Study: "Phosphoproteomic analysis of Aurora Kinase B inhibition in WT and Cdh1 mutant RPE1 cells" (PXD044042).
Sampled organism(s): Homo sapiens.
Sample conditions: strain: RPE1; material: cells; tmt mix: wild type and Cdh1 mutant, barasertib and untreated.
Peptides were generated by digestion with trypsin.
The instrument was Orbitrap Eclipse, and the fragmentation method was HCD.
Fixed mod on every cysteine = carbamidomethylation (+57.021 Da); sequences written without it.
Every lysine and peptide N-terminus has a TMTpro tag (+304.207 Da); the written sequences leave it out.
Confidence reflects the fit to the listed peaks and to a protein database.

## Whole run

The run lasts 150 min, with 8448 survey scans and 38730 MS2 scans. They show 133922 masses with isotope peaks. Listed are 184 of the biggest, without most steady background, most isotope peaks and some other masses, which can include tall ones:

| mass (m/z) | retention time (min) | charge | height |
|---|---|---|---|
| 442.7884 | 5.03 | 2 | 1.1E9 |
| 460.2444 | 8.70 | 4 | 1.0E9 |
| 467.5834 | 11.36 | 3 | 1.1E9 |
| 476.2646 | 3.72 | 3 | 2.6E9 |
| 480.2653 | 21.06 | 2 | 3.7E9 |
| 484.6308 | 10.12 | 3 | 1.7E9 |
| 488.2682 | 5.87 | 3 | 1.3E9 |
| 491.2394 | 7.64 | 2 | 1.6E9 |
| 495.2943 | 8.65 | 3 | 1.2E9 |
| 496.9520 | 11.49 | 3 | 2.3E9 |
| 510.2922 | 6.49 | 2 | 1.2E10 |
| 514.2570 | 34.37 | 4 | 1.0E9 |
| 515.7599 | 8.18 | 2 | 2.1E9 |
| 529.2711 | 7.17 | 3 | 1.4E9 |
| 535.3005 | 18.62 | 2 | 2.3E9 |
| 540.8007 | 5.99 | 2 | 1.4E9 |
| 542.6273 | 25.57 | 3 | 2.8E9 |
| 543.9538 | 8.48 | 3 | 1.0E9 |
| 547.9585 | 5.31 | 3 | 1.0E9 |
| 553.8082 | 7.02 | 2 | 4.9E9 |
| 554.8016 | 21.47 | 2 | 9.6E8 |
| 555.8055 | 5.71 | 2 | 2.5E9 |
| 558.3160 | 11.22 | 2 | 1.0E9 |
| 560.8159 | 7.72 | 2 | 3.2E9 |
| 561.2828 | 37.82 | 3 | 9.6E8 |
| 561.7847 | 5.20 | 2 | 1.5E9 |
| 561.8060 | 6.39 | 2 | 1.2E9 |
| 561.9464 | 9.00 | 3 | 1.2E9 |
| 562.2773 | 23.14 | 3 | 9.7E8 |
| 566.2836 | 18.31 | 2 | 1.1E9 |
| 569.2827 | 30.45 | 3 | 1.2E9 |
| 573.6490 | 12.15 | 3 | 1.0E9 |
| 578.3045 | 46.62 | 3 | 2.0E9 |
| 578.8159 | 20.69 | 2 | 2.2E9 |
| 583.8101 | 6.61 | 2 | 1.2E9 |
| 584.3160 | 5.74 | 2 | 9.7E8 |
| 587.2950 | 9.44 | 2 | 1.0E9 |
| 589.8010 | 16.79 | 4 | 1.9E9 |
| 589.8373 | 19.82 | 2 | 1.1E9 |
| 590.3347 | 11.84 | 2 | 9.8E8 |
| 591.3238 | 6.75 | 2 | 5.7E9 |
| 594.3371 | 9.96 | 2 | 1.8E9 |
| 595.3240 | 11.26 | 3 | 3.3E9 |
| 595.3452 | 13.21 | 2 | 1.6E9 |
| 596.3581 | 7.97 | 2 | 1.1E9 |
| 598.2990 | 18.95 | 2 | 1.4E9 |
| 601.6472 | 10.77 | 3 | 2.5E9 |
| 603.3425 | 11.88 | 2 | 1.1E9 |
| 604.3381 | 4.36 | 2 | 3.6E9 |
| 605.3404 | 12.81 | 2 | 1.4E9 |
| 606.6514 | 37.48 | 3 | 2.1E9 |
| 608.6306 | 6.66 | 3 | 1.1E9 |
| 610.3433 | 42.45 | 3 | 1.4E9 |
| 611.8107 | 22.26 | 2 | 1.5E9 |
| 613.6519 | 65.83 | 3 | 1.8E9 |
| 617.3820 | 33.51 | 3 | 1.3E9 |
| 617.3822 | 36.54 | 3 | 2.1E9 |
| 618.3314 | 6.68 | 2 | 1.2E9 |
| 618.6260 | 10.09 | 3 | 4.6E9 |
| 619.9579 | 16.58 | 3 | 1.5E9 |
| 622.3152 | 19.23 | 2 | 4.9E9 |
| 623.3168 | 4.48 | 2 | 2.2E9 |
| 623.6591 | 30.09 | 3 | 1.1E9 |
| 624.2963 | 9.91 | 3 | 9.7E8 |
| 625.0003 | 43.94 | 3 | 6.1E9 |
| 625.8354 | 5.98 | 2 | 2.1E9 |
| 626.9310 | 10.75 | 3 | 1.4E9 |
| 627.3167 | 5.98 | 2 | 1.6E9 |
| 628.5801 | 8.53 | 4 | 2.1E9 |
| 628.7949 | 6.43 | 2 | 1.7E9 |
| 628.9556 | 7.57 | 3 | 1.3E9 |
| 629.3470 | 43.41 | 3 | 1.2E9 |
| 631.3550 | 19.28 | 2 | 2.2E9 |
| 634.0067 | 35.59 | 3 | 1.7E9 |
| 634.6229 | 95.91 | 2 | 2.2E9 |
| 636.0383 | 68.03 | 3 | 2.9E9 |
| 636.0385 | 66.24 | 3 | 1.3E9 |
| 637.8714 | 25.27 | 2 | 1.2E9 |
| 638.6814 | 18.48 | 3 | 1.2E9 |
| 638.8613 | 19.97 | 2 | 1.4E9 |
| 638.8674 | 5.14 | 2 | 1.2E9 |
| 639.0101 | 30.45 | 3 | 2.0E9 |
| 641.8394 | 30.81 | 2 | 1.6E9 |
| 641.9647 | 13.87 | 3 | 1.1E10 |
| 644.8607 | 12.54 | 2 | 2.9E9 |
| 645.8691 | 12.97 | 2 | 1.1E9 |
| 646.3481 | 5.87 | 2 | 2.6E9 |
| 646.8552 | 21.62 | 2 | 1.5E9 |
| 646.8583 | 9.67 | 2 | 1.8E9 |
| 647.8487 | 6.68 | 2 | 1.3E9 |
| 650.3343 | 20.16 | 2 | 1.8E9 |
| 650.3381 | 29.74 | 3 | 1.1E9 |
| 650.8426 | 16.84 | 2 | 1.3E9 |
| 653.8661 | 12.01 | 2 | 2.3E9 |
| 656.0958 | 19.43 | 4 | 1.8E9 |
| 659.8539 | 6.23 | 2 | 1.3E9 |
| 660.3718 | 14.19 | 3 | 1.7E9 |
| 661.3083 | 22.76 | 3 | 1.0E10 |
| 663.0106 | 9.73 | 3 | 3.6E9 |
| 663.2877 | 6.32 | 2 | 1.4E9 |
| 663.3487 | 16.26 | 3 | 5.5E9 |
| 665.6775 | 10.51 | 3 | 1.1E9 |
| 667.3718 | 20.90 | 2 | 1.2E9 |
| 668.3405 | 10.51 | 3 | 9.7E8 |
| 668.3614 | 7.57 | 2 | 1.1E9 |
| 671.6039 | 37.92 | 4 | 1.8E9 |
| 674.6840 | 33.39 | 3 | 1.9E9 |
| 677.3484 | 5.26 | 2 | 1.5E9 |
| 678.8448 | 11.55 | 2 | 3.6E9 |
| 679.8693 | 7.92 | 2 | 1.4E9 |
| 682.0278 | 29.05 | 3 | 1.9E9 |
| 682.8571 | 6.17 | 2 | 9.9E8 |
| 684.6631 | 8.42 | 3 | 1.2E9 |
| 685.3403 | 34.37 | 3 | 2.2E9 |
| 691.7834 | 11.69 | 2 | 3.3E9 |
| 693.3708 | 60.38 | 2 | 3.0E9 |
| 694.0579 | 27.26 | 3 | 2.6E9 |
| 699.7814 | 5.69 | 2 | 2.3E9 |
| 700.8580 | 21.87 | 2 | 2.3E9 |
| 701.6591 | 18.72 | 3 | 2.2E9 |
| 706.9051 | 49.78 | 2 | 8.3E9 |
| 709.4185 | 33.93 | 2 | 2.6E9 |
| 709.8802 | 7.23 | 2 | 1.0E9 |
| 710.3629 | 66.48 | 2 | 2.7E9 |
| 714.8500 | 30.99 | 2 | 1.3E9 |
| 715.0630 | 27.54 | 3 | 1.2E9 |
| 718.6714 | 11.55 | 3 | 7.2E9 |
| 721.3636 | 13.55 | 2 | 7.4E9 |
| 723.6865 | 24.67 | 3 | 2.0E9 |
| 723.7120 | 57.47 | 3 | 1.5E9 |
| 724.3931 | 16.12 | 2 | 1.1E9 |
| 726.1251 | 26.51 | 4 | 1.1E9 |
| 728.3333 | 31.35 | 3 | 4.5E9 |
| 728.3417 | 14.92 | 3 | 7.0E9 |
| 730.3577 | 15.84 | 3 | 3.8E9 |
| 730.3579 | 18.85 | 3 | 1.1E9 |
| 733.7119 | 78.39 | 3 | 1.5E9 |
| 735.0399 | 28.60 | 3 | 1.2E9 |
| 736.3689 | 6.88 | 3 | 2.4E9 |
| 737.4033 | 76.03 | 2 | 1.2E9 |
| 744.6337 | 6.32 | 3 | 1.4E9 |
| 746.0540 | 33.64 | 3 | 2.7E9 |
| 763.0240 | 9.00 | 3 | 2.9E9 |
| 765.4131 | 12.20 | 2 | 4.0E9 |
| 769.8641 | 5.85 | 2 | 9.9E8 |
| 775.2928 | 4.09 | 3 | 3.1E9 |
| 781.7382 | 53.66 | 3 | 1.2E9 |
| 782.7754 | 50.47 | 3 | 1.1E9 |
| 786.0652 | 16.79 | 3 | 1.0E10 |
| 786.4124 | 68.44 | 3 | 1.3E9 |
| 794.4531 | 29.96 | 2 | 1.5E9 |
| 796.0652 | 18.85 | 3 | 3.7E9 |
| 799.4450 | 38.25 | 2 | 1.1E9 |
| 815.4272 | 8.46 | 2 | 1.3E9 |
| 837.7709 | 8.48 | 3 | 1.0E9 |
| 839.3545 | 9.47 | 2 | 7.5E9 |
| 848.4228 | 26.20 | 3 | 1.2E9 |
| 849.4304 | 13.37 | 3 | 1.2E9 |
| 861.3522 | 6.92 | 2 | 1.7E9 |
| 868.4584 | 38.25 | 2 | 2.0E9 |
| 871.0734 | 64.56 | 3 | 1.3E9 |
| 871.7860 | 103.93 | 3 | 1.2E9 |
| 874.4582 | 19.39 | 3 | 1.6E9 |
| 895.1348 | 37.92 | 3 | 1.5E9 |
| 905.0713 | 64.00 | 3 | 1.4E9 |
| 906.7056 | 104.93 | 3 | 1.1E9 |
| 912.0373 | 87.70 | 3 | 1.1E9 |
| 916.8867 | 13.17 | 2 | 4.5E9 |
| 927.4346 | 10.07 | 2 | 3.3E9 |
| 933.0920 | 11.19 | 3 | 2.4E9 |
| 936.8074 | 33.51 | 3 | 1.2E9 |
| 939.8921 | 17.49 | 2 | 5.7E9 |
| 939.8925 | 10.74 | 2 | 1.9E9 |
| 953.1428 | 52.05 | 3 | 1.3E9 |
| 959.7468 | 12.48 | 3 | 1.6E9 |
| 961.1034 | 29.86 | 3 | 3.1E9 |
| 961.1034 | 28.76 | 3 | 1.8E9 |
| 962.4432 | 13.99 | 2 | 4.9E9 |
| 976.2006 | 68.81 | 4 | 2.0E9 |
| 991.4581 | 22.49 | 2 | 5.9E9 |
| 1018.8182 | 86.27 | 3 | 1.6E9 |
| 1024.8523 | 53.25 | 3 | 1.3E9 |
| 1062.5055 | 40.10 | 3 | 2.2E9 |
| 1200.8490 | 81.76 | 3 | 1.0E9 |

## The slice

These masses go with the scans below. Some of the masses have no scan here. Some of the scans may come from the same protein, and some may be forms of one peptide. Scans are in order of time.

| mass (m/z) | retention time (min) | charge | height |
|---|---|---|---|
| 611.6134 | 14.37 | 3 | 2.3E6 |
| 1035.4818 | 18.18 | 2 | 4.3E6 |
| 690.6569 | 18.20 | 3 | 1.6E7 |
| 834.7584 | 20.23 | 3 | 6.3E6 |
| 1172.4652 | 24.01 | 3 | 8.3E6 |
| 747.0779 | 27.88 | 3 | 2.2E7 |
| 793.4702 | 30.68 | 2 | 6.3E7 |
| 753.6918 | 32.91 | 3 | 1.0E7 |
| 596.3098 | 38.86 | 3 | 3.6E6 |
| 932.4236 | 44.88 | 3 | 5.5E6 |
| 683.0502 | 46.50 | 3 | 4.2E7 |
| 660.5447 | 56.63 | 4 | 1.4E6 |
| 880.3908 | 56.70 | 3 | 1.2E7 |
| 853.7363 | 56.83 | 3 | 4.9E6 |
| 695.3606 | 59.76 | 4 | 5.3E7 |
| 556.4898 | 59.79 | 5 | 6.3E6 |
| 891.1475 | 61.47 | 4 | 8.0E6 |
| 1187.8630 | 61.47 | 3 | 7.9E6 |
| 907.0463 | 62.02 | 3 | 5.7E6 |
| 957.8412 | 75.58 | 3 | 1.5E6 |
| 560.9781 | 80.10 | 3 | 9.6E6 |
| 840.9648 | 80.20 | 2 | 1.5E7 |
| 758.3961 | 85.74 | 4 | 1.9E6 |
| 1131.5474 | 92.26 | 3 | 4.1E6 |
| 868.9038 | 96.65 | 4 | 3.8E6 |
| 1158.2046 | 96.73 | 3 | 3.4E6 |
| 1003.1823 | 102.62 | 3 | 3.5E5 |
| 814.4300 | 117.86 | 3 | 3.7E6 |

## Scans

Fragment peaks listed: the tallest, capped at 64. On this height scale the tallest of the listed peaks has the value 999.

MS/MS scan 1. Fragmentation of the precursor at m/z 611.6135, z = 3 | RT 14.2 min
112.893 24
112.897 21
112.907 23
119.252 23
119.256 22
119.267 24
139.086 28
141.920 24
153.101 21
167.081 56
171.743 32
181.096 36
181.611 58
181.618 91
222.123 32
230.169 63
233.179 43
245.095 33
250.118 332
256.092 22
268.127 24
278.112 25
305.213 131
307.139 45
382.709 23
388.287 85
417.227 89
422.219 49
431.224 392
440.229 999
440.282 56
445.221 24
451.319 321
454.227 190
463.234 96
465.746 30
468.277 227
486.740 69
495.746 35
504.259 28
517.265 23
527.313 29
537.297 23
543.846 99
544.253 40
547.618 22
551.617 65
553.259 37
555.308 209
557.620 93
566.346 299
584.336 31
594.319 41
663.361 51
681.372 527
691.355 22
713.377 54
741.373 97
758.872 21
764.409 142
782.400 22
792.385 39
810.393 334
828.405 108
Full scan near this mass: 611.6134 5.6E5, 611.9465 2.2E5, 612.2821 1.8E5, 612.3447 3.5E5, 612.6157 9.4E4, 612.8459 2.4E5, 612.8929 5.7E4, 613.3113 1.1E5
Annotation: {"y1": 451.32, "y2": 566.35, "y3": 681.37, "y4": 828.41, "y5(2+)": 463.23, "b1": 468.28, "b2": 555.31, "b4": 741.37, "y3-H2O": 663.36, "y4-CH4SO": 764.41, "y5-H2O(2+)": 454.23, "b2-H2O": 537.30, "b3-H2O": 594.32, "b5-H3PO4": 810.39, "a1": 440.28, "a2": 527.31, "a3": 584.34, "a4": 713.38, "internal-PM[Oxidation]": 245.10, "intact tag": 305.21}
Possible peptides:
- YSGES[Phospho]PM[Oxidation]DDK - 0.99
Source protein: Zinc finger homeobox protein 4 (ZFHX4, Q86UP3)

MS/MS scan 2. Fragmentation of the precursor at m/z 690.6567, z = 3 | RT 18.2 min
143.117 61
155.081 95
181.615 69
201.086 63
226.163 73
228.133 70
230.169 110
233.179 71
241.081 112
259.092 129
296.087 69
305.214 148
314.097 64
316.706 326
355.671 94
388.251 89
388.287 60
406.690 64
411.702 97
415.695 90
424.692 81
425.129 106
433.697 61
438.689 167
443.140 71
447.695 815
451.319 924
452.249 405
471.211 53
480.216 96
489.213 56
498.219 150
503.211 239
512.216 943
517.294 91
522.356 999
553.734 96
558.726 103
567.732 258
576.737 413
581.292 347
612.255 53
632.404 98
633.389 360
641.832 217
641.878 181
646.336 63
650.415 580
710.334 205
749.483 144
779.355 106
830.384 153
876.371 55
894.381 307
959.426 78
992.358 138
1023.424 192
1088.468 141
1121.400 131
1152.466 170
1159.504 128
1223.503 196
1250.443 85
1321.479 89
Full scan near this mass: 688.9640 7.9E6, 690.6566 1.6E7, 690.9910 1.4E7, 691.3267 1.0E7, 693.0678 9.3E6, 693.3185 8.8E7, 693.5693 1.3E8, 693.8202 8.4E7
Annotation: {"y1": 451.32, "y1(2+)": 226.16, "y2": 522.36, "y3": 650.42, "y4": 749.48, "b1": 452.25, "b2": 581.29, "b3": 710.33, "b5": 992.36, "b6": 1121.40, "b7": 1250.44, "b8": 1321.48, "y3-H2O": 632.40, "y3-NH3": 633.39, "b2-CH4SO": 517.29, "b3-CH4SO": 646.34, "b4-H3PO4": 779.36, "b5-H3PO4": 894.38, "b6-H3PO4": 1023.42, "b7-H3PO4": 1152.47, "b8-H3PO4": 1223.50, "internal-EA": 201.09, "internal-VQ": 228.13, "internal-EE-H2O": 241.08, "internal-EE": 259.09, "intact tag": 305.21}
Possible peptides:
- M[Oxidation]EES[Phospho]DEEAVQAK - 0.99
Source protein: Lysine-specific demethylase 2A (KDM2A, Q9Y2K7)

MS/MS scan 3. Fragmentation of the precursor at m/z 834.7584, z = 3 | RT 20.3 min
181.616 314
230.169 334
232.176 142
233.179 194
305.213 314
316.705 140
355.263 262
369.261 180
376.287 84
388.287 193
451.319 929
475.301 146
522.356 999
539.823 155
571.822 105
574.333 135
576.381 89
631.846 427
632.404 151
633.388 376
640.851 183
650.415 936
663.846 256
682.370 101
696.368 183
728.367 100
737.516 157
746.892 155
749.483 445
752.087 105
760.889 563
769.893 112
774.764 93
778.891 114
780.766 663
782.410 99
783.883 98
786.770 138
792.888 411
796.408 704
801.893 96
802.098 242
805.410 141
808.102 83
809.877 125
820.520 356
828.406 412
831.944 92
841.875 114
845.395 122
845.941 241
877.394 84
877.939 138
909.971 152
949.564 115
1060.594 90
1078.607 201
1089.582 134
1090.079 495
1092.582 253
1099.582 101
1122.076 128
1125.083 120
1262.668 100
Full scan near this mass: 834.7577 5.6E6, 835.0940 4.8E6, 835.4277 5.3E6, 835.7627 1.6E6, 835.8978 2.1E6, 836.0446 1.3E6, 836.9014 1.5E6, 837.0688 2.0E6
Compared with scan 2, this peptide measures about 432.31 Da heavier. Recurring here: that scan's y1, y2, y3 and y4.
Annotation: {"y1": 451.32, "y2": 522.36, "y3": 650.42, "y4": 749.48, "y5": 820.52, "y6": 949.56, "y7": 1078.61, "b1": 737.52, "b1(2+)": 369.26, "b4(2+)": 571.82, "b8(2+)": 841.88, "b9(2+)": 877.39, "y3-H2O": 632.40, "y3-NH3": 633.39, "y7-H2O": 1060.59, "b6-H3PO4(2+)": 663.85, "b7-H3PO4(2+)": 728.37, "b8-H3PO4(2+)": 792.89, "b9-H3PO4(2+)": 828.41, "b10-H3PO4(2+)": 877.94, "precursor-H3PO4(3+)": 802.10, "intact tag": 305.21}
Possible peptides:
- KM[Oxidation]EES[Phospho]DEEAVQAK - 0.99
Source protein: Lysine-specific demethylase 2A (KDM2A, Q9Y2K7)

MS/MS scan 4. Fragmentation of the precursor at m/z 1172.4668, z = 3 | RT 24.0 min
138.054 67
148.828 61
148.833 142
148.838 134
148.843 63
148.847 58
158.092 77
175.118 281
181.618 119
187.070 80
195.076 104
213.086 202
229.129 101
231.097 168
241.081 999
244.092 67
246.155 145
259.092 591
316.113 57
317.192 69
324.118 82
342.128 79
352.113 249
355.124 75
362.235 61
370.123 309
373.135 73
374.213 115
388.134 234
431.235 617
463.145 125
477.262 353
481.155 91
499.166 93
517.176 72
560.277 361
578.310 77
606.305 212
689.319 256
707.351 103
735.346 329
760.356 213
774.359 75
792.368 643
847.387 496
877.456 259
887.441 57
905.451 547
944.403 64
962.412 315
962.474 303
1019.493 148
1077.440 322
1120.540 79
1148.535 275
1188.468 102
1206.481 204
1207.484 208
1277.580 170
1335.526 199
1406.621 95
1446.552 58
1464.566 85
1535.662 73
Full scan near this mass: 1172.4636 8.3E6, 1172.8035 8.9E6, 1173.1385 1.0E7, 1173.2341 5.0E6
Annotation: {"y1": 175.12, "y2": 246.16, "y3": 317.19, "y4": 374.21, "y5": 431.24, "y6": 560.28, "y7": 689.32, "y8": 760.36, "y9": 847.39, "y10": 962.41, "y11": 1077.44, "y12": 1206.48, "y13": 1335.53, "y14": 1464.57, "b1": 362.24, "b2": 477.26, "b3": 606.31, "b4": 735.35, "b5": 792.37, "b6": 905.45, "b7": 962.47, "b8": 1019.49, "b9": 1148.54, "b10": 1277.58, "b11": 1406.62, "b12": 1535.66, "y1-NH3": 158.09, "y2-NH3": 229.13, "y10-H2O": 944.40, "y12-H2O": 1188.47, "y14-H2O": 1446.55, "b5-H2O": 774.36, "b6-H2O": 887.44, "a3": 578.31, "a4": 707.35, "a6": 877.46, "a9": 1120.54, "internal-EG": 187.07, "internal-EE-CO": 231.10, "internal-EE-H2O": 241.08, "internal-GGE": 244.09, "internal-EE": 259.09, "internal-EEG": 316.11, "internal-EEE-H2O": 370.12, "internal-GGEE": 373.14, "internal-EEE": 388.13, "internal-EEEE": 517.18, "y12 isotope": 1207.48}
Possible peptides:
- GDEEGLGGEEEEEEEEEEEDDSAEEGGAAR - 0.99
Source protein: Lysine-specific demethylase 2A (KDM2A, Q9Y2K7)

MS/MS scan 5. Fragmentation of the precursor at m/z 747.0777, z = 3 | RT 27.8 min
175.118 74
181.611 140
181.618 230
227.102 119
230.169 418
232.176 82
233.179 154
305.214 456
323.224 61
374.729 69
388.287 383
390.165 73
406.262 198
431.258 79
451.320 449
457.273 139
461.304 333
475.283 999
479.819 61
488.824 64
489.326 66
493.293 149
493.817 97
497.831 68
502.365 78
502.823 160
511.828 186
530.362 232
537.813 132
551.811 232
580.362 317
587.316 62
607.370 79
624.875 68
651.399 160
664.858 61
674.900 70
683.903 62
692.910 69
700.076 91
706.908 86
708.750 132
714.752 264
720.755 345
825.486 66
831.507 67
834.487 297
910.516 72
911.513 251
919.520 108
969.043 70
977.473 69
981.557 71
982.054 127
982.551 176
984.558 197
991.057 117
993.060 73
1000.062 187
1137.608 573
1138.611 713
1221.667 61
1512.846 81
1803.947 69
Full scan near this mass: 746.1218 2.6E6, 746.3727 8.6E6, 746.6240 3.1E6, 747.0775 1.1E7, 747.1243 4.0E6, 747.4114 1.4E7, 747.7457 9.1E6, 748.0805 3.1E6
Annotation: {"y1": 451.32, "y2": 580.36, "y3": 651.40, "y4(2+)": 374.73, "y5": 911.51, "y7": 1137.61, "b1": 406.26, "b4(2+)": 551.81, "b6(2+)": 664.86, "b2-H3PO4": 475.28, "b4-H3PO4(2+)": 502.82, "internal-PEY": 390.17, "internal-PKPEY": 919.52, "intact tag": 305.21, "y7 isotope": 1138.61}
Possible peptides:
- TS[Phospho]PKPEYPAEK - 0.99
Source protein: Zinc finger homeobox protein 4 (ZFHX4, Q86UP3)

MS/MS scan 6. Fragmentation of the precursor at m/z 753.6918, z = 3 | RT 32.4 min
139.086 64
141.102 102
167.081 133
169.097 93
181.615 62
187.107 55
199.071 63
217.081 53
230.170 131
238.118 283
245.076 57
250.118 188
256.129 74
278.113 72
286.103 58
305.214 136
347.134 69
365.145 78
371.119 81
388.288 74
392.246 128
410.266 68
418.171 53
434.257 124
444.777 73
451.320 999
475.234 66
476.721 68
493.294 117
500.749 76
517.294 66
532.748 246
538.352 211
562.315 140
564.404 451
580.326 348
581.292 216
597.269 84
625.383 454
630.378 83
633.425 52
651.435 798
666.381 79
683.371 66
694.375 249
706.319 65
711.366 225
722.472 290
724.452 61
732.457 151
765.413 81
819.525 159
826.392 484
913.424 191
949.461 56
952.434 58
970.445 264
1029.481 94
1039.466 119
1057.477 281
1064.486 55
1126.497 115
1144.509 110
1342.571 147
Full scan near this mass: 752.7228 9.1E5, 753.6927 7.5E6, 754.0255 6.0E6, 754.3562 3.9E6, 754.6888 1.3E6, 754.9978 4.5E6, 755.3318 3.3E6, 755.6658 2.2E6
Annotation: {"y1": 451.32, "y2": 564.40, "y3": 651.44, "y4": 722.47, "y5": 819.53, "y5(2+)": 410.27, "b1": 392.25, "b2": 493.29, "b3": 580.33, "b4": 711.37, "b5": 826.39, "b6": 913.42, "b7": 970.45, "b8": 1057.48, "b9": 1144.51, "y3-H2O": 633.43, "y6-H3PO4(2+)": 444.78, "b3-H2O": 562.32, "b7-H2O": 952.43, "b8-H2O": 1039.47, "b9-H2O": 1126.50, "b11-H3PO4": 1342.57, "a4": 683.37, "a8": 1029.48, "internal-PA-CO": 141.10, "internal-PA": 169.10, "internal-SE-H2O": 199.07, "internal-SE": 217.08, "internal-PAS-H2O": 238.12, "internal-PAS": 256.13, "intact tag": 305.21}
Possible peptides:
- STSMDSGSSES[Phospho]PASLK - 0.99
Source protein: Intersectin-1 (ITSN1, Q15811)

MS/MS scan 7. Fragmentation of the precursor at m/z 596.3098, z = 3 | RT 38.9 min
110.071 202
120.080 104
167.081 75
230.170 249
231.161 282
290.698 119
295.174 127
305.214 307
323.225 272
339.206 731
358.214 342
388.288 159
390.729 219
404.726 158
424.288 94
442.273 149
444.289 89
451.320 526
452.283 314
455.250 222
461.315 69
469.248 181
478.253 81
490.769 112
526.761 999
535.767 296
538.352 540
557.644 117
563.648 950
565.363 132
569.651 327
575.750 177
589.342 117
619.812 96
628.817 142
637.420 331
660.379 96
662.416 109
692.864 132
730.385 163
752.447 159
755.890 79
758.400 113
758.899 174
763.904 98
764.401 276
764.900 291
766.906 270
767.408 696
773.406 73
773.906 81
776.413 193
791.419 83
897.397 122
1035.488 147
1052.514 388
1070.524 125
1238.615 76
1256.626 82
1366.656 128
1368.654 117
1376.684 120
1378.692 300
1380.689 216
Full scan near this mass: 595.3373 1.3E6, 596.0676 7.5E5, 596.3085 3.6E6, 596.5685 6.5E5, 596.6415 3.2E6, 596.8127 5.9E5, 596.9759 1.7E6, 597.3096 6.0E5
Annotation: {"y1": 451.32, "y2": 538.35, "y3": 637.42, "y4": 752.45, "b1": 461.32, "b1(2+)": 231.16, "b6(2+)": 575.75, "b3-H3PO4(2+)": 339.21, "b4-H3PO4(2+)": 404.73, "b5-H3PO4(2+)": 469.25, "b6-H3PO4": 1052.51, "b6-H3PO4(2+)": 526.76, "b8-H3PO4": 1238.62, "b8-H3PO4(2+)": 619.81, "precursor-H3PO4(3+)": 563.65, "F immonium": 120.08, "intact tag": 305.21}
Possible peptides:
- RFS[Phospho]MEDVSK - 0.90
Source protein: Cyclin-dependent kinase 18 (CDK18, Q07002)

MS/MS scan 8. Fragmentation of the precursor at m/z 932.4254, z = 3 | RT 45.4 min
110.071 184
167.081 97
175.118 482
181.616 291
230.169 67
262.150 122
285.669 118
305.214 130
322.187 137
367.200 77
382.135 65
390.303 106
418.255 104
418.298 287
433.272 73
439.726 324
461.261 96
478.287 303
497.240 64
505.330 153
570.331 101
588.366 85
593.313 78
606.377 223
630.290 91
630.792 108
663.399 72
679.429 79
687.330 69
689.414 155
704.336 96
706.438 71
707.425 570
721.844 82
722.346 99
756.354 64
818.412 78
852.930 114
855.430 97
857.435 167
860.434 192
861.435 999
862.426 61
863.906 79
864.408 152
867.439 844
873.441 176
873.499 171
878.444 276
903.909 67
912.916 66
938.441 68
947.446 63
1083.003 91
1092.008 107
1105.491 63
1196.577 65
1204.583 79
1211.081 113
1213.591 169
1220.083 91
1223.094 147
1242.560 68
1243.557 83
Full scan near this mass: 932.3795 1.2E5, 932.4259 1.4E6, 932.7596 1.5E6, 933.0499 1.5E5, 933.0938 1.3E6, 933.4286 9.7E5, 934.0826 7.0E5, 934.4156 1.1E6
Annotation: {"y1": 175.12, "y3": 478.29, "y4": 593.31, "y7": 878.44, "y7(2+)": 439.73, "y8(2+)": 497.24, "y10(2+)": 630.29, "b1": 418.30, "b2": 505.33, "b3": 606.38, "b4": 707.43, "y3-NH3": 461.26, "y7-H2O": 860.43, "y9-NH3": 1105.49, "y15-H3PO4(2+)": 863.91, "b3-H2O": 588.37, "b4-H2O": 689.41, "b6-H3PO4": 873.50, "a1": 390.30, "a4": 679.43, "internal-HED": 382.14, "H immonium": 110.07, "intact tag": 305.21, "y10(2+) isotope": 630.79, "y15-H3PO4(2+) isotope": 864.41}
Possible peptides:
- LSTTPS[Phospho]PTS[Phospho]SLHEDGVEDFRR - 0.40
- LSTTPS[Phospho]PTSS[Phospho]LHEDGVEDFRR - 0.30
- LSTTPS[Phospho]PT[Phospho]SSLHEDGVEDFRR - 0.25
Source protein: TOX high mobility group box family member 4 (TOX4, O94842)

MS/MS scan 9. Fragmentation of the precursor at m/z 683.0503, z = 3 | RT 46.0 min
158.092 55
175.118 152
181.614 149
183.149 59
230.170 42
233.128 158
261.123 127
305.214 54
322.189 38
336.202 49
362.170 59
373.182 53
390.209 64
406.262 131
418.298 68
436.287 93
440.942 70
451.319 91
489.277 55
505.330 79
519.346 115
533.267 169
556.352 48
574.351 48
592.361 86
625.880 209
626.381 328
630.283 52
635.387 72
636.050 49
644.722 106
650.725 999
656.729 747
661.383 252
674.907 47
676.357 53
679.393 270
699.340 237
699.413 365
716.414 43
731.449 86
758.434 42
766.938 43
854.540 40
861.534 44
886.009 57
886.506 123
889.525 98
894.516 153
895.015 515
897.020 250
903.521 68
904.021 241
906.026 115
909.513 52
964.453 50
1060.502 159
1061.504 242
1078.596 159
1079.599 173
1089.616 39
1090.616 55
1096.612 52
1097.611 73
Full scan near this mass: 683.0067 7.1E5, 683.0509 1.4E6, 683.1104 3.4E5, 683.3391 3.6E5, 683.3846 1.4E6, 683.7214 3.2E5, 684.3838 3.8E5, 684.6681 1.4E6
Annotation: {"y1": 175.12, "y4": 390.21, "y5": 489.28, "y7": 699.41, "b1": 418.30, "b2": 519.35, "b5(2+)": 436.29, "y1-NH3": 158.09, "y4-NH3": 373.18, "y11-H2O": 1061.50, "y12-H3PO4": 1078.60, "b5-NH3": 854.54, "b10-H3PO4(2+)": 625.88, "intact tag": 305.21, "y12-H3PO4 isotope": 1079.60}
Possible peptides:
- LTPVRPAAAS[Phospho]PIVSGAR - 0.90
Source protein: Lysine-specific demethylase 2A (KDM2A, Q9Y2K7)

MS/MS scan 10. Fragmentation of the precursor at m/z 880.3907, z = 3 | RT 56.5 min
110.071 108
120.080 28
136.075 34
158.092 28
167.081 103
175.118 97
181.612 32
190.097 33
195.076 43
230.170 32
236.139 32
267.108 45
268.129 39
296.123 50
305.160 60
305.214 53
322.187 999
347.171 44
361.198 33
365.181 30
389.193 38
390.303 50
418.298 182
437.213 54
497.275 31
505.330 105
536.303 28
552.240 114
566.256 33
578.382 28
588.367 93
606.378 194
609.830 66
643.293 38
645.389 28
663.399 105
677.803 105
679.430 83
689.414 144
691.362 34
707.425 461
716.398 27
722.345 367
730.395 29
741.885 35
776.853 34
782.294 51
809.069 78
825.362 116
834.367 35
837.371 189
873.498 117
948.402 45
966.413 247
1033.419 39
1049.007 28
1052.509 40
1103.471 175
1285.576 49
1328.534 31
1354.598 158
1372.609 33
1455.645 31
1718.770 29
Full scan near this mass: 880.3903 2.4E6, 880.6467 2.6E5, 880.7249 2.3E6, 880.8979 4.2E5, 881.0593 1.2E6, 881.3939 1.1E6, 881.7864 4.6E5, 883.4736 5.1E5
Annotation: {"y1": 175.12, "y2": 322.19, "y3": 437.21, "y4": 566.26, "y6": 722.35, "y7": 837.37, "y8": 966.41, "y9": 1103.47, "y9(2+)": 552.24, "b1": 418.30, "b2": 505.33, "b3": 606.38, "b4": 707.43, "y1-NH3": 158.09, "y2-NH3": 305.16, "y8-H2O": 948.40, "y11-H3PO4": 1285.58, "y11-H3PO4(2+)": 643.29, "y12-H3PO4": 1372.61, "b3-H2O": 588.37, "b4-H2O": 689.41, "b6-H3PO4": 873.50, "a1": 390.30, "a3": 578.38, "a4": 679.43, "internal-HE": 267.11, "H immonium": 110.07, "F immonium": 120.08, "intact tag": 305.21}
Possible peptides:
- LSTTPS[Phospho]PTSS[Phospho]LHEDGVEDFR - 0.90
- LSTTPSPT[Phospho]SS[Phospho]LHEDGVEDFR - 0.05
Source protein: TOX high mobility group box family member 4 (TOX4, O94842)

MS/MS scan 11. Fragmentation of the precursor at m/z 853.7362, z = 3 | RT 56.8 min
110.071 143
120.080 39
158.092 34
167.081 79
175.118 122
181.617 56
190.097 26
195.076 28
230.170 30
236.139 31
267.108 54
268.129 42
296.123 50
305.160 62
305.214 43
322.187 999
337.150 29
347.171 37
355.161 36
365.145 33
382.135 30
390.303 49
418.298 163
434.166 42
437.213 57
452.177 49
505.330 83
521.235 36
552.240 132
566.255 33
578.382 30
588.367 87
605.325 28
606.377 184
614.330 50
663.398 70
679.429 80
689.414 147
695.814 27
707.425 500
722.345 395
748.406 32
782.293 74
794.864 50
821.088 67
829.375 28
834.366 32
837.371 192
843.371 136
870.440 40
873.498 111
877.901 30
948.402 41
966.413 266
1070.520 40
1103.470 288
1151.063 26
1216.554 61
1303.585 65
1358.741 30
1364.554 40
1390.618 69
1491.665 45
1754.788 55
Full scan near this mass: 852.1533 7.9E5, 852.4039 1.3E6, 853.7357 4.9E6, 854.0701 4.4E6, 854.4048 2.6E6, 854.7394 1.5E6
Compared with scan 10, the neutral mass is about 79.96 Da lighter. Recurring here: that scan's y2, y3, y4, y6, y7, y8, y9 and y9(2+).
Annotation: {"y1": 175.12, "y2": 322.19, "y3": 437.21, "y4": 566.26, "y6": 722.35, "y7": 837.37, "y8": 966.41, "y9": 1103.47, "y9(2+)": 552.24, "y10": 1216.55, "y11": 1303.59, "y12": 1390.62, "y12(2+)": 695.81, "y13": 1491.67, "y14(2+)": 794.86, "b1": 418.30, "b2": 505.33, "b3": 606.38, "b4": 707.43, "y1-NH3": 158.09, "y2-NH3": 305.16, "y8-H2O": 948.40, "y15-H3PO4(2+)": 829.38, "y16-H3PO4": 1754.79, "y16-H3PO4(2+)": 877.90, "b3-H2O": 588.37, "b4-H2O": 689.41, "b6-H3PO4": 873.50, "b11-H3PO4": 1358.74, "b12-H3PO4(2+)": 748.41, "b14-H3PO4(2+)": 870.44, "b18-H3PO4(2+)": 1070.52, "a1": 390.30, "a3": 578.38, "a4": 679.43, "internal-HE": 267.11, "internal-HED": 382.14, "H immonium": 110.07, "F immonium": 120.08, "intact tag": 305.21}
Possible peptides:
- LSTTPS[Phospho]PTSSLHEDGVEDFR - 0.99
Source protein: TOX high mobility group box family member 4 (TOX4, O94842)

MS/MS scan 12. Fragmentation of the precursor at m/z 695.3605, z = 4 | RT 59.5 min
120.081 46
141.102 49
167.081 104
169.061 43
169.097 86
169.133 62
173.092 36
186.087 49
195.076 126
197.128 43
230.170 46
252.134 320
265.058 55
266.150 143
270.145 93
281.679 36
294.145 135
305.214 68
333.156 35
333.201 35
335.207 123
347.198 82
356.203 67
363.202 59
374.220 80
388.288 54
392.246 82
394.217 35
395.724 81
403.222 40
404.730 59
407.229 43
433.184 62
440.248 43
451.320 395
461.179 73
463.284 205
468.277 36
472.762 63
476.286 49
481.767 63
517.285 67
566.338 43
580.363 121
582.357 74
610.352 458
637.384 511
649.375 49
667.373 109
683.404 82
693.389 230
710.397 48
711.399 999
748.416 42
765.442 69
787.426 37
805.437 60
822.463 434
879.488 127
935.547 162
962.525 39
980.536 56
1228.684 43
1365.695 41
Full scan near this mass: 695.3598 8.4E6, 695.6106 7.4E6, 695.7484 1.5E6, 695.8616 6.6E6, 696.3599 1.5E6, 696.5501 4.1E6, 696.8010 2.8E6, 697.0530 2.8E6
Annotation: {"y1": 451.32, "y2": 580.36, "y3": 637.38, "y4": 765.44, "y5": 822.46, "y6": 935.55, "y6(2+)": 468.28, "y8(2+)": 566.34, "b1": 392.25, "b2": 463.28, "b3": 610.35, "b4": 711.40, "b6": 879.49, "b7": 980.54, "y2-H2O(2+)": 281.68, "y4-NH3": 748.42, "y4-H2O(2+)": 374.22, "y5-NH3": 805.44, "y5-NH3(2+)": 403.22, "y10-H3PO4(2+)": 649.38, "b4-H2O": 693.39, "b7-H2O": 962.53, "b12-H2O": 1365.70, "a3": 582.36, "a4": 683.40, "internal-PA-CO": 141.10, "internal-PA": 169.10, "internal-PV-CO": 169.13, "internal-AT": 173.09, "internal-GQ": 186.09, "internal-PV": 197.13, "internal-TPA-H2O": 252.13, "internal-PS[Phospho]": 265.06, "internal-TPA": 270.15, "internal-PS[Phospho]PV": 461.18, "F immonium": 120.08, "intact tag": 305.21}
Possible peptides:
- SAFTPATATGSSPS[Phospho]PVLGQGEK - 0.65
- SAFTPATATGSS[Phospho]PSPVLGQGEK - 0.15
- SAFTPAT[Phospho]ATGSSPSPVLGQGEK - 0.10
Source protein: Intersectin-1 (ITSN1, Q15811)

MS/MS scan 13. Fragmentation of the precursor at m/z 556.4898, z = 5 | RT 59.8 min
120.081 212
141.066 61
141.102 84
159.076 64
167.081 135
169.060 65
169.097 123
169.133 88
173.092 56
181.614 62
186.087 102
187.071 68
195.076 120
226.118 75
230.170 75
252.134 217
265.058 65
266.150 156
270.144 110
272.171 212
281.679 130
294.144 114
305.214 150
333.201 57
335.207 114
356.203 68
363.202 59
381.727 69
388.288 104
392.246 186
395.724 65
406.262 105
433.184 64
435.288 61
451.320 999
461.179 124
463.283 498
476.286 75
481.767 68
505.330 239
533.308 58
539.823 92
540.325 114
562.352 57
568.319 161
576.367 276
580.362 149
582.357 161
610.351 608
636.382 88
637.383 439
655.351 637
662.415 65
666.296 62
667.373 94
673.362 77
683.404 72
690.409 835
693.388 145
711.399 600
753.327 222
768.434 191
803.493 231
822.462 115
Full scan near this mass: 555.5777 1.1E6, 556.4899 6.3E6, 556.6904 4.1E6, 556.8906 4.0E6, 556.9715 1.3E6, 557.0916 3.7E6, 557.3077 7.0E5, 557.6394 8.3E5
Annotation: {"y1": 451.32, "y2": 580.36, "y3": 637.38, "y5": 822.46, "b1": 392.25, "b2": 463.28, "b3": 610.35, "b4": 711.40, "y2-H2O": 562.35, "y2-H2O(2+)": 281.68, "b4-H2O": 693.39, "a2": 435.29, "a3": 582.36, "a4": 683.40, "internal-TPA-H2O": 252.13, "internal-TPA": 270.14, "F immonium": 120.08, "intact tag": 305.21}
Possible peptides:
- SAFTPAT[Phospho]ATGSSPSPVLGQGEK - 0.50
- SAFTPATATGSS[Phospho]PSPVLGQGEK - 0.15
- SAFTPATATGSSPS[Phospho]PVLGQGEK - 0.15
Source protein: Intersectin-1 (ITSN1, Q15811), if the peptide is right

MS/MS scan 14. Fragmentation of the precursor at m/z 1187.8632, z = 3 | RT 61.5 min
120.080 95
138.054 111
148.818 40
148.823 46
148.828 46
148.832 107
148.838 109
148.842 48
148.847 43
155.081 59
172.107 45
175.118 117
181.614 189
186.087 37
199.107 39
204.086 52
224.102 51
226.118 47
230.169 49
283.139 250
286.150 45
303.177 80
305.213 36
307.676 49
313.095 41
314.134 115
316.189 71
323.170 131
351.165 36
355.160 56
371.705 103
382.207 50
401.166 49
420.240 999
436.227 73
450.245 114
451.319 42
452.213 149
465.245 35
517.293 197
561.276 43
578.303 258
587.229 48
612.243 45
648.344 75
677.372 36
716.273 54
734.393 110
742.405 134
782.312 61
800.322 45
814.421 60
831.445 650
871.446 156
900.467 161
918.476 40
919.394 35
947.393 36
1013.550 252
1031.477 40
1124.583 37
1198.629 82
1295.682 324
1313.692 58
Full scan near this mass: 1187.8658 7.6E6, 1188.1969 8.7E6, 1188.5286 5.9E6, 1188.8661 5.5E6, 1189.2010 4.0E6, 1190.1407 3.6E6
Annotation: {"y1": 175.12, "y2": 303.18, "y3": 450.25, "y4": 578.30, "y5": 677.37, "y6": 734.39, "y7": 831.45, "b1": 420.24, "b2": 517.29, "b4": 742.41, "b5": 871.45, "b6": 1031.48, "y2-NH3": 286.15, "y4-NH3": 561.28, "y7-NH3": 814.42, "y8-H3PO4": 900.47, "y9-H3PO4": 1013.55, "y11-H3PO4": 1198.63, "y12-H3PO4": 1295.68, "y12-H3PO4(2+)": 648.34, "internal-PG": 155.08, "internal-GQ": 186.09, "internal-PT": 199.11, "internal-PQ": 226.12, "internal-PGQ": 283.14, "internal-PTD": 314.13, "internal-PPQ": 323.17, "internal-PQE": 355.16, "internal-PGVQ": 382.21, "internal-SPTD": 401.17, "internal-PPQE": 452.21, "internal-PTDSGE": 587.23, "internal-PPQEC": 612.24, "F immonium": 120.08, "intact tag": 305.21}
Possible peptides:
- DPPQECSTFSPTDSGEEPGQLS[Phospho]PGVQFQR - 0.98
Source protein: Cyclin-dependent kinase 18 (CDK18, Q07002)

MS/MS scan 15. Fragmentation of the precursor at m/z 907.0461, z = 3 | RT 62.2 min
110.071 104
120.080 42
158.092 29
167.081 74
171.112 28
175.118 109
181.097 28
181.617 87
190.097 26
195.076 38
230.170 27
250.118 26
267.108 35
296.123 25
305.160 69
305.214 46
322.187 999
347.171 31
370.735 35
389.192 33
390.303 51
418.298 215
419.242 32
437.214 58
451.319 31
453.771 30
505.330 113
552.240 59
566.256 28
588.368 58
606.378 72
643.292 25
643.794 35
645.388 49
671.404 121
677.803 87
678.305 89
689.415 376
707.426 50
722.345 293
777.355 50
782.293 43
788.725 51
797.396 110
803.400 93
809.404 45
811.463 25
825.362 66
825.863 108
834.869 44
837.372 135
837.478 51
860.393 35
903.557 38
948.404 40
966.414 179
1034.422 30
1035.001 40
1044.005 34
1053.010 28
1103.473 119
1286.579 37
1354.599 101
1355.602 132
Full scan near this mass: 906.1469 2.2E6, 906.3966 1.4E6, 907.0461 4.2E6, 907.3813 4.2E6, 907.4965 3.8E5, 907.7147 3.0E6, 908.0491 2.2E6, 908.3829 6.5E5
Relative to scan 10, this peptide measures about 79.97 Da heavier. The peaks in common include scan 10's y2, y3, y4, y6, y7, y8, y9 and y9(2+).
Annotation: {"y1": 175.12, "y2": 322.19, "y3": 437.21, "y4": 566.26, "y6": 722.35, "y7": 837.37, "y8": 966.41, "y9": 1103.47, "y9(2+)": 552.24, "b1": 418.30, "b2": 505.33, "b3": 606.38, "b4": 707.43, "y1-NH3": 158.09, "y2-NH3": 305.16, "y8-H2O": 948.40, "y11-H3PO4(2+)": 643.29, "b3-H2O": 588.37, "b4-H2O": 689.42, "a1": 390.30, "internal-HE": 267.11, "H immonium": 110.07, "F immonium": 120.08, "intact tag": 305.21, "y11-H3PO4(2+) isotope": 643.79}
Possible peptides:
- LSTTPS[Phospho]PTS[Phospho]S[Phospho]LHEDGVEDFR - 0.55
- LSTTPS[Phospho]PT[Phospho]SS[Phospho]LHEDGVEDFR - 0.20
- LSTT[Phospho]PS[Phospho]PTSS[Phospho]LHEDGVEDFR - 0.10
- LSTTPSPT[Phospho]S[Phospho]S[Phospho]LHEDGVEDFR - 0.05
Source protein: TOX high mobility group box family member 4 (TOX4, O94842)

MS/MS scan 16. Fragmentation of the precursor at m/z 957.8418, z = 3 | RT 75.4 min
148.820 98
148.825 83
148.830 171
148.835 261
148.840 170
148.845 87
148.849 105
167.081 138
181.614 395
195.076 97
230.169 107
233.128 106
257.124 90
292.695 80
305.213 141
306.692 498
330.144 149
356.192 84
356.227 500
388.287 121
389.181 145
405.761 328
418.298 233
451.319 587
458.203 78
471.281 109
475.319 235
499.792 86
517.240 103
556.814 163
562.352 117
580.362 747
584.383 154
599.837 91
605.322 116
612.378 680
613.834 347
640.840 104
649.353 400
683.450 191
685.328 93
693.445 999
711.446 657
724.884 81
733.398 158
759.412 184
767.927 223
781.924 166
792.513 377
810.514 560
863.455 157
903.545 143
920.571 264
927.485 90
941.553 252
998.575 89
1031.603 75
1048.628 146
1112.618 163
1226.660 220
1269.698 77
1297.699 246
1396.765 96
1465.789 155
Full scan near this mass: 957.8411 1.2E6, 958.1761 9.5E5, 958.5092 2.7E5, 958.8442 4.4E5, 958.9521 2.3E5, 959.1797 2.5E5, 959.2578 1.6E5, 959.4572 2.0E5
Annotation: {"y1": 451.32, "y2": 580.36, "y3": 693.45, "y4": 792.51, "y5": 920.57, "y6": 1048.63, "b1": 418.30, "b2": 475.32, "b3": 612.38, "b3(2+)": 306.69, "b4": 711.45, "b4(2+)": 356.23, "b5": 810.51, "b5(2+)": 405.76, "b6": 941.55, "b6(2+)": 471.28, "b7": 998.58, "b7(2+)": 499.79, "b8": 1112.62, "b8(2+)": 556.81, "b9": 1226.66, "b9(2+)": 613.83, "b10": 1297.70, "b10(2+)": 649.35, "b11": 1396.77, "y2-H2O": 562.35, "y5-NH3": 903.55, "y6-NH3": 1031.60, "b9-NH3(2+)": 605.32, "b10-NH3(2+)": 640.84, "b12-H3PO4": 1465.79, "b12-H3PO4(2+)": 733.40, "b13-H3PO4(2+)": 781.92, "b14-H3PO4(2+)": 863.46, "b15-H3PO4(2+)": 927.49, "a3": 584.38, "a4": 683.45, "a10": 1269.70, "internal-QQ": 257.12, "internal-QQV": 356.19, "internal-PYQ": 389.18, "internal-PYQQ": 517.24, "intact tag": 305.21}
Possible peptides:
- LGHVVMGNNAVS[Phospho]PYQQVIEK - 0.99
Source protein: Eukaryotic translation initiation factor 3 subunit E (EIF3E, P60228)

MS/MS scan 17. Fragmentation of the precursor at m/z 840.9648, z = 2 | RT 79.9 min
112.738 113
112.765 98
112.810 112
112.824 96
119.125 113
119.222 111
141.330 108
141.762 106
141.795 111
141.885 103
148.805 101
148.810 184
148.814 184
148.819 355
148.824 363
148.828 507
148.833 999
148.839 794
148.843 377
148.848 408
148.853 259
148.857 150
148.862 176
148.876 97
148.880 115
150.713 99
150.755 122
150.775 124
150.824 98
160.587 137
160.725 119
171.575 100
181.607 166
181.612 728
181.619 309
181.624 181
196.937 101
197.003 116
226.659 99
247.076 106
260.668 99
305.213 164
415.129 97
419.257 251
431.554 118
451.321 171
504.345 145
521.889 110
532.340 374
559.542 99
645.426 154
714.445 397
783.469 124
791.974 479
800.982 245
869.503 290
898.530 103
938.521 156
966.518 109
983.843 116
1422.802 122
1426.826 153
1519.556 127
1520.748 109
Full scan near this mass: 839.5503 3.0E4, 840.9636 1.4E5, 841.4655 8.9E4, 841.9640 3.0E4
Annotation: {"y1": 451.32, "y5": 869.50, "b1": 419.26, "b2": 532.34, "b3": 645.43, "y6-H3PO4": 938.52, "b4-H3PO4": 714.45, "b6-H3PO4": 898.53, "a2": 504.35, "precursor-H3PO4(2+)": 791.97, "intact tag": 305.21}
Possible peptides:
- NLLS[Phospho]PSSFK - 0.99
Source protein: Zinc finger homeobox protein 4 (ZFHX4, Q86UP3)

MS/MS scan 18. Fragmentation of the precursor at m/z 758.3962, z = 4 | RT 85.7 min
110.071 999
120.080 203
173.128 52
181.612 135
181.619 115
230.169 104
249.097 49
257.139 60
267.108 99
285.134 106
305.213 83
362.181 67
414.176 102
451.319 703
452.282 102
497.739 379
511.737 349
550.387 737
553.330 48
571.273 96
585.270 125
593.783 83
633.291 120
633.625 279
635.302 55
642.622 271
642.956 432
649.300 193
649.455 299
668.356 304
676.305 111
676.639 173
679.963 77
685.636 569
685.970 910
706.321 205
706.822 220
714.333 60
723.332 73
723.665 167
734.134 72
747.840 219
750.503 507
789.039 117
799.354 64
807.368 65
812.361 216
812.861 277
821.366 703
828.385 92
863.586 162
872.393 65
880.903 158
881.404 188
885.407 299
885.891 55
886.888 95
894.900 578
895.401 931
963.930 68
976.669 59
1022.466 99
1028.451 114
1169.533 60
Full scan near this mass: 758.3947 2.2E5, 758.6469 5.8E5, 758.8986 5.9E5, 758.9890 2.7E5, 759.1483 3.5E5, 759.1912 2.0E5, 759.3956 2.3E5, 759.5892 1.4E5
Annotation: {"y1": 451.32, "y2": 550.39, "y3": 649.46, "y4": 750.50, "y5": 863.59, "y6": 976.67, "b1": 452.28, "b2": 553.33, "b3": 668.36, "b4": 828.39, "b5": 885.41, "b6": 1022.47, "b6(2+)": 511.74, "b7": 1169.53, "b7(2+)": 585.27, "b8(2+)": 649.30, "b9(2+)": 706.32, "b11(2+)": 821.37, "b12(2+)": 894.90, "b13(3+)": 642.62, "b14(3+)": 685.64, "b15(3+)": 723.33, "b10-H2O(2+)": 747.84, "b11-H2O(2+)": 812.36, "b12-H2O(2+)": 885.89, "internal-HE-H2O": 249.10, "internal-HF-CO": 257.14, "internal-HE": 267.11, "internal-HF": 285.13, "internal-EFH": 414.18, "H immonium": 110.07, "F immonium": 120.08, "intact tag": 305.21, "b13(3+) isotope": 642.96, "b14(3+) isotope": 685.97, "b9(2+) isotope": 706.82, "b15(3+) isotope": 723.67, "b11-H2O(2+) isotope": 812.86, "b12(2+) isotope": 895.40}
Possible peptides:
- FTDCGHFQNTEFHELITVVK - 0.99
Source protein: Serine hydrolase RBBP9 (RBBP9, O75884)

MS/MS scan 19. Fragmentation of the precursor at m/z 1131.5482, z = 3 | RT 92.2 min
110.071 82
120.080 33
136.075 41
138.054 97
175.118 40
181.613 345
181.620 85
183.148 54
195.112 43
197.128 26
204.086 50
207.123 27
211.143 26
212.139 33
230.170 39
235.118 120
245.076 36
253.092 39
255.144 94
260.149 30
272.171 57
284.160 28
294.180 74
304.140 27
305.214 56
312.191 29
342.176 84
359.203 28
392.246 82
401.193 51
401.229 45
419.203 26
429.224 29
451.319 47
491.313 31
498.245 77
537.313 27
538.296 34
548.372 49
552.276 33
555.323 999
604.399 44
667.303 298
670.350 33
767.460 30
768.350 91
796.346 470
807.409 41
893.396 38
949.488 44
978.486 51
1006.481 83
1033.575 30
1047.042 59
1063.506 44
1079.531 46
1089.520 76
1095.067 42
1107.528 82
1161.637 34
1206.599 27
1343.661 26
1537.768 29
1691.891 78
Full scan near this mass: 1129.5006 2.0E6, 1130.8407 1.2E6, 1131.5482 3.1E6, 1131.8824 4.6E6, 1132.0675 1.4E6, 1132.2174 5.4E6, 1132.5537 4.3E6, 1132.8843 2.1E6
Annotation: {"y1": 175.12, "y2": 272.17, "y3": 359.20, "y5": 555.32, "y6": 670.35, "y7": 807.41, "y9": 1033.58, "y10": 1161.64, "b1": 392.25, "b2": 552.28, "b3": 667.30, "b4": 796.35, "b5": 893.40, "b6": 1006.48, "b7": 1107.53, "y2-NH3": 255.14, "y3-NH3": 342.18, "y5-H2O": 537.31, "y5-NH3": 538.30, "b7-H2O": 1089.52, "a4": 768.35, "a6": 978.49, "a7": 1079.53, "internal-PL-CO": 183.15, "internal-PP": 195.11, "internal-PV": 197.13, "internal-PH-CO": 207.12, "internal-PL": 211.14, "internal-PH": 235.12, "internal-DE": 245.08, "internal-HD": 253.09, "internal-PVS": 284.16, "internal-PLT-H2O": 294.18, "internal-PLT": 312.19, "internal-PPPH": 429.22, "H immonium": 110.07, "intact tag": 305.21}
Possible peptides:
- SCDEPLTPPPHS[Phospho]PTSMLQLIHDPVSPR - 0.60
- SCDEPLTPPPHSPTS[Phospho]MLQLIHDPVSPR - 0.25
- SCDEPLTPPPHSPT[Phospho]SMLQLIHDPVSPR - 0.15
Source protein: Lysine-specific demethylase 2A (KDM2A, Q9Y2K7)

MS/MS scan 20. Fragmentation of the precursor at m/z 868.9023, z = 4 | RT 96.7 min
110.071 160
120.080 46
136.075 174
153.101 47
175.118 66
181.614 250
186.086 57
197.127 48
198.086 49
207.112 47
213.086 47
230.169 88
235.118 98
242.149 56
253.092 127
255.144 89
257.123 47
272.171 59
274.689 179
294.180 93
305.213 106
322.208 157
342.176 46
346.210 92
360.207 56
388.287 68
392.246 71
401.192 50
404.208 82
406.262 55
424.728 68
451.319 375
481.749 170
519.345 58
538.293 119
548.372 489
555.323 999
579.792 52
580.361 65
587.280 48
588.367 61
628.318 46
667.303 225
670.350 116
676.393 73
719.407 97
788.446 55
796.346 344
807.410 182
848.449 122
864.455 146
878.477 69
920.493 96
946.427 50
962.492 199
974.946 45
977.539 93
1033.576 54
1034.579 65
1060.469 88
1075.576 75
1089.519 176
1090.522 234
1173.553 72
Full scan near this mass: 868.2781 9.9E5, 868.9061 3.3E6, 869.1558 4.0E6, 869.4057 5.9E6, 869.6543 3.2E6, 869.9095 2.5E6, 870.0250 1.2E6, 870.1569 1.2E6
Annotation: {"y1": 175.12, "y2": 272.17, "y5": 555.32, "y6": 670.35, "y7": 807.41, "y7(2+)": 404.21, "y8": 920.49, "y9": 1033.58, "b1": 392.25, "b3": 667.30, "b4": 796.35, "y2-NH3": 255.14, "y3-NH3": 342.18, "y5-NH3": 538.29, "b7-H3PO4": 1089.52, "H immonium": 110.07, "intact tag": 305.21, "y9 isotope": 1034.58, "b7-H3PO4 isotope": 1090.52}
Possible peptides:
- SCDEPLT[Phospho]PPPHS[Phospho]PTSMLQLIHDPVSPR - 0.60
- SCDEPLTPPPHS[Phospho]PTS[Phospho]MLQLIHDPVSPR - 0.10
- SCDEPLT[Phospho]PPPHSPTS[Phospho]MLQLIHDPVSPR - 0.10
Source protein: Lysine-specific demethylase 2A (KDM2A, Q9Y2K7), if the peptide is right

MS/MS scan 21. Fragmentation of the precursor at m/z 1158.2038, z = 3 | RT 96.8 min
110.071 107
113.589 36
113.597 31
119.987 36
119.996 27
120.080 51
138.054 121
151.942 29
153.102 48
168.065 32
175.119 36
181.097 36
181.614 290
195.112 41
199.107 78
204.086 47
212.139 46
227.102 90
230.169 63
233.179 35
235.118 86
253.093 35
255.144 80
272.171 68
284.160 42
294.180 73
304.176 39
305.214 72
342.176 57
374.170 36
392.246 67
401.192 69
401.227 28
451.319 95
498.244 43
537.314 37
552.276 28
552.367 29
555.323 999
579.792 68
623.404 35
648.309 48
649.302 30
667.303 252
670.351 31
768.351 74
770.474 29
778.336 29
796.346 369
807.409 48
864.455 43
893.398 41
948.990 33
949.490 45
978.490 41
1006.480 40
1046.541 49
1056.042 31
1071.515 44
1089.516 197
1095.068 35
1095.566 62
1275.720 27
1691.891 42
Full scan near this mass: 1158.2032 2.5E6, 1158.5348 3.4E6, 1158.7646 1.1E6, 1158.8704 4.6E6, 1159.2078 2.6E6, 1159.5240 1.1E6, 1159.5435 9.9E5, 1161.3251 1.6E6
Annotation: {"y1": 175.12, "y2": 272.17, "y5": 555.32, "y6": 670.35, "y7": 807.41, "b1": 392.25, "b2": 552.28, "b3": 667.30, "b4": 796.35, "b5": 893.40, "b6": 1006.48, "y2-NH3": 255.14, "y3-NH3": 342.18, "y5-H2O": 537.31, "y17-H3PO4(2+)": 948.99, "b4-H2O": 778.34, "b7-H3PO4": 1089.52, "a4": 768.35, "a6": 978.49, "internal-PT-H2O": 181.10, "internal-PP": 195.11, "internal-PT": 199.11, "internal-EP": 227.10, "internal-PH": 235.12, "internal-HD": 253.09, "internal-PVS": 284.16, "H immonium": 110.07, "intact tag": 305.21, "y17-H3PO4(2+) isotope": 949.49}
Possible peptides:
- SCDEPLT[Phospho]PPPHS[Phospho]PTSMLQLIHDPVSPR - 0.55
- SCDEPLT[Phospho]PPPHSPTS[Phospho]MLQLIHDPVSPR - 0.25
- SCDEPLT[Phospho]PPPHSPT[Phospho]SMLQLIHDPVSPR - 0.15
Source protein: Lysine-specific demethylase 2A (KDM2A, Q9Y2K7)

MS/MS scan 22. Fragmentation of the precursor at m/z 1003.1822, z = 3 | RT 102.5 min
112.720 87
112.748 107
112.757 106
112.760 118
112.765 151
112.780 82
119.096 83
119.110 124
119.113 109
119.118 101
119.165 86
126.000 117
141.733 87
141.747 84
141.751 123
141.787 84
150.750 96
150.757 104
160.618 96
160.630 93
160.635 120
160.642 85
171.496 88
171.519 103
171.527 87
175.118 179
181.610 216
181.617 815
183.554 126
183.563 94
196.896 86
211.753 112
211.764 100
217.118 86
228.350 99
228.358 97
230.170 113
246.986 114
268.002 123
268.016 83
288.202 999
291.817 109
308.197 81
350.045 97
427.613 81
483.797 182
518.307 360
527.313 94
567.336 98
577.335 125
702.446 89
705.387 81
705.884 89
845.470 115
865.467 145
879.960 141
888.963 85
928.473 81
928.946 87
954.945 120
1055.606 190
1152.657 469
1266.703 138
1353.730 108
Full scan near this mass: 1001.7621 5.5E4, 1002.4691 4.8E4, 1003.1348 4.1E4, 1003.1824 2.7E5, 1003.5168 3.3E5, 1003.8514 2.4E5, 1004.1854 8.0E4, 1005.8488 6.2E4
Annotation: {"y1": 175.12, "y2": 288.20, "y7": 845.47, "y9": 1055.61, "y10": 1152.66, "y11": 1266.70, "y12": 1353.73, "b3(2+)": 483.80, "b4-H3PO4(2+)": 518.31, "b7-H3PO4(2+)": 705.39, "internal-PPI": 308.20, "b7-H3PO4(2+) isotope": 705.88}
Possible peptides:
- NKDS[Phospho]PYNFSNPPITVLEDIR - 0.98
Source protein: Zinc finger homeobox protein 4 (ZFHX4, Q86UP3)

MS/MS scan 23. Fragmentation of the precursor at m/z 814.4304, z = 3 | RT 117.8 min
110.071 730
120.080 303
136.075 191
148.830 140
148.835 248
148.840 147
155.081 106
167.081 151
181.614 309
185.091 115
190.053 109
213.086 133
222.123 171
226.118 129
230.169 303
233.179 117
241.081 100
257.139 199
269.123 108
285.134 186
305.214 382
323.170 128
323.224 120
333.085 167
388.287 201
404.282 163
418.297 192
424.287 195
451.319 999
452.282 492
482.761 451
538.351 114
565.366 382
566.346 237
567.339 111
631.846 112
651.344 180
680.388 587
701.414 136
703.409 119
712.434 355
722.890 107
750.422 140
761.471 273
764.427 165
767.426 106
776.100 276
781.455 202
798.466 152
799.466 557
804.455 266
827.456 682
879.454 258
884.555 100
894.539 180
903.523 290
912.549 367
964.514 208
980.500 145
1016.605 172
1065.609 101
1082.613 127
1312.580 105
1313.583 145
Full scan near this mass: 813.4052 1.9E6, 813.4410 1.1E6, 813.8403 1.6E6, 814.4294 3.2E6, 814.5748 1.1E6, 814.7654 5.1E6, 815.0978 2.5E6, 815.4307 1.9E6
Annotation: {"y1": 451.32, "y2": 566.35, "y3": 680.39, "y4": 827.46, "y5": 964.51, "y5(2+)": 482.76, "b1": 452.28, "b2": 565.37, "b3": 712.43, "b4": 799.47, "b5": 912.55, "b4-H2O": 781.46, "b5-H2O": 894.54, "b7-H3PO4": 1082.61, "a1": 424.29, "a5": 884.56, "internal-PS-H2O": 167.08, "internal-PS": 185.09, "internal-HF-CO": 257.14, "internal-HF": 285.13, "H immonium": 110.07, "F immonium": 120.08, "intact tag": 305.21}
Possible peptides:
- FLFSLTS[Phospho]PSIHFNDK - 0.80
- FLFSLTSPS[Phospho]IHFNDK - 0.10
- FLFSLT[Phospho]SPSIHFNDK - 0.05
Source protein: Zinc finger homeobox protein 4 (ZFHX4, Q86UP3)

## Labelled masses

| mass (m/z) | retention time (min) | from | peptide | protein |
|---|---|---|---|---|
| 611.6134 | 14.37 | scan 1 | YSGES[Phospho]PM[Oxidation]DDK | ZFHX4 |
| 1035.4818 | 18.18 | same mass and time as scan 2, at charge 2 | M[Oxidation]EES[Phospho]DEEAVQAK | KDM2A |
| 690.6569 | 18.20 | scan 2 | M[Oxidation]EES[Phospho]DEEAVQAK | KDM2A |
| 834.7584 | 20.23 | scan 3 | KM[Oxidation]EES[Phospho]DEEAVQAK | KDM2A |
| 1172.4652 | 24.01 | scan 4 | GDEEGLGGEEEEEEEEEEEDDSAEEGGAAR | KDM2A |
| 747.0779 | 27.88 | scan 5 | TS[Phospho]PKPEYPAEK | ZFHX4 |
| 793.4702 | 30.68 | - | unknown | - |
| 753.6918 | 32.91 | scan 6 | STSMDSGSSES[Phospho]PASLK | ITSN1 |
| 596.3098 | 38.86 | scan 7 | RFS[Phospho]MEDVSK | CDK18 |
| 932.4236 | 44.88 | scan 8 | LSTTPS[Phospho]PTS[Phospho]SLHEDGVEDFRR (site uncertain) | TOX4 |
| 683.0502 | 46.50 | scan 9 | LTPVRPAAAS[Phospho]PIVSGAR | KDM2A |
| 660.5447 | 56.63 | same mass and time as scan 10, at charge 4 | LSTTPS[Phospho]PTSS[Phospho]LHEDGVEDFR (site uncertain) | TOX4 |
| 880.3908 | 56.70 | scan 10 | LSTTPS[Phospho]PTSS[Phospho]LHEDGVEDFR (site uncertain) | TOX4 |
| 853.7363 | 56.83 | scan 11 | LSTTPS[Phospho]PTSSLHEDGVEDFR | TOX4 |
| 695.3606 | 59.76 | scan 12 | SAFTPATATGSSPS[Phospho]PVLGQGEK (site uncertain) | ITSN1 |
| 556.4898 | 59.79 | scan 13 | SAFTPAT[Phospho]ATGSSPSPVLGQGEK (only a guess) | ITSN1, if the peptide is right |
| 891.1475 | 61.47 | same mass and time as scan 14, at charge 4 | DPPQECSTFSPTDSGEEPGQLS[Phospho]PGVQFQR | CDK18 |
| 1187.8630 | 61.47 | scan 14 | DPPQECSTFSPTDSGEEPGQLS[Phospho]PGVQFQR | CDK18 |
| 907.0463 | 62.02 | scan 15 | LSTTPS[Phospho]PTS[Phospho]S[Phospho]LHEDGVEDFR (site uncertain) | TOX4 |
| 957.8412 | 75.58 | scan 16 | LGHVVMGNNAVS[Phospho]PYQQVIEK | EIF3E |
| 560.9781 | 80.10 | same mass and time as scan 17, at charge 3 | NLLS[Phospho]PSSFK | ZFHX4 |
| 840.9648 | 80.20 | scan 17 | NLLS[Phospho]PSSFK | ZFHX4 |
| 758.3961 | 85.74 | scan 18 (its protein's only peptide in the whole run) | FTDCGHFQNTEFHELITVVK | RBBP9 (rests on one peptide) |
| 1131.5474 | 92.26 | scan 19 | SCDEPLTPPPHS[Phospho]PTSMLQLIHDPVSPR (site uncertain) | KDM2A |
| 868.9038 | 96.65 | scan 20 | SCDEPLT[Phospho]PPPHS[Phospho]PTSMLQLIHDPVSPR (uncertain) | KDM2A, if the peptide is right |
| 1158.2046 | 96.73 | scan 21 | SCDEPLT[Phospho]PPPHS[Phospho]PTSMLQLIHDPVSPR (site uncertain) | KDM2A |
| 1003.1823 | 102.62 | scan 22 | NKDS[Phospho]PYNFSNPPITVLEDIR | ZFHX4 |
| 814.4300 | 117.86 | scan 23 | FLFSLTS[Phospho]PSIHFNDK (site uncertain) | ZFHX4 |

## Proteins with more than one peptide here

- Scans 1, 5, 17, 22 and 23: 5 peptides of Zinc finger homeobox protein 4 (ZFHX4, Q86UP3). These scans cover residues 1275-1284, 2143-2162, 2357-2367, 2721-2729 and 2819-2833 of its 3567 residues.
- Scans 2, 3, 4, 9, 19 and 21: 5 peptides of Lysine-specific demethylase 2A (KDM2A, Q9Y2K7). These scans cover residues 549-565, 688-700, 707-733 and 848-877 of its 1162 residues. Scan 20 may belong here too.
- Scans 6 and 12: 2 peptides of Intersectin-1 (ITSN1, Q15811). These scans cover residues 891-912 and 976-991 of its 1721 residues. Scan 13 may belong here too.
- Scans 7 and 14: 2 peptides of Cyclin-dependent kinase 18 (CDK18, Q07002). These scans cover residues 53-81 and 87-95 of its 474 residues.
- Scans 8, 10, 11 and 15: 2 peptides of TOX high mobility group box family member 4 (TOX4, O94842). These scans cover residues 173-193 of its 621 residues.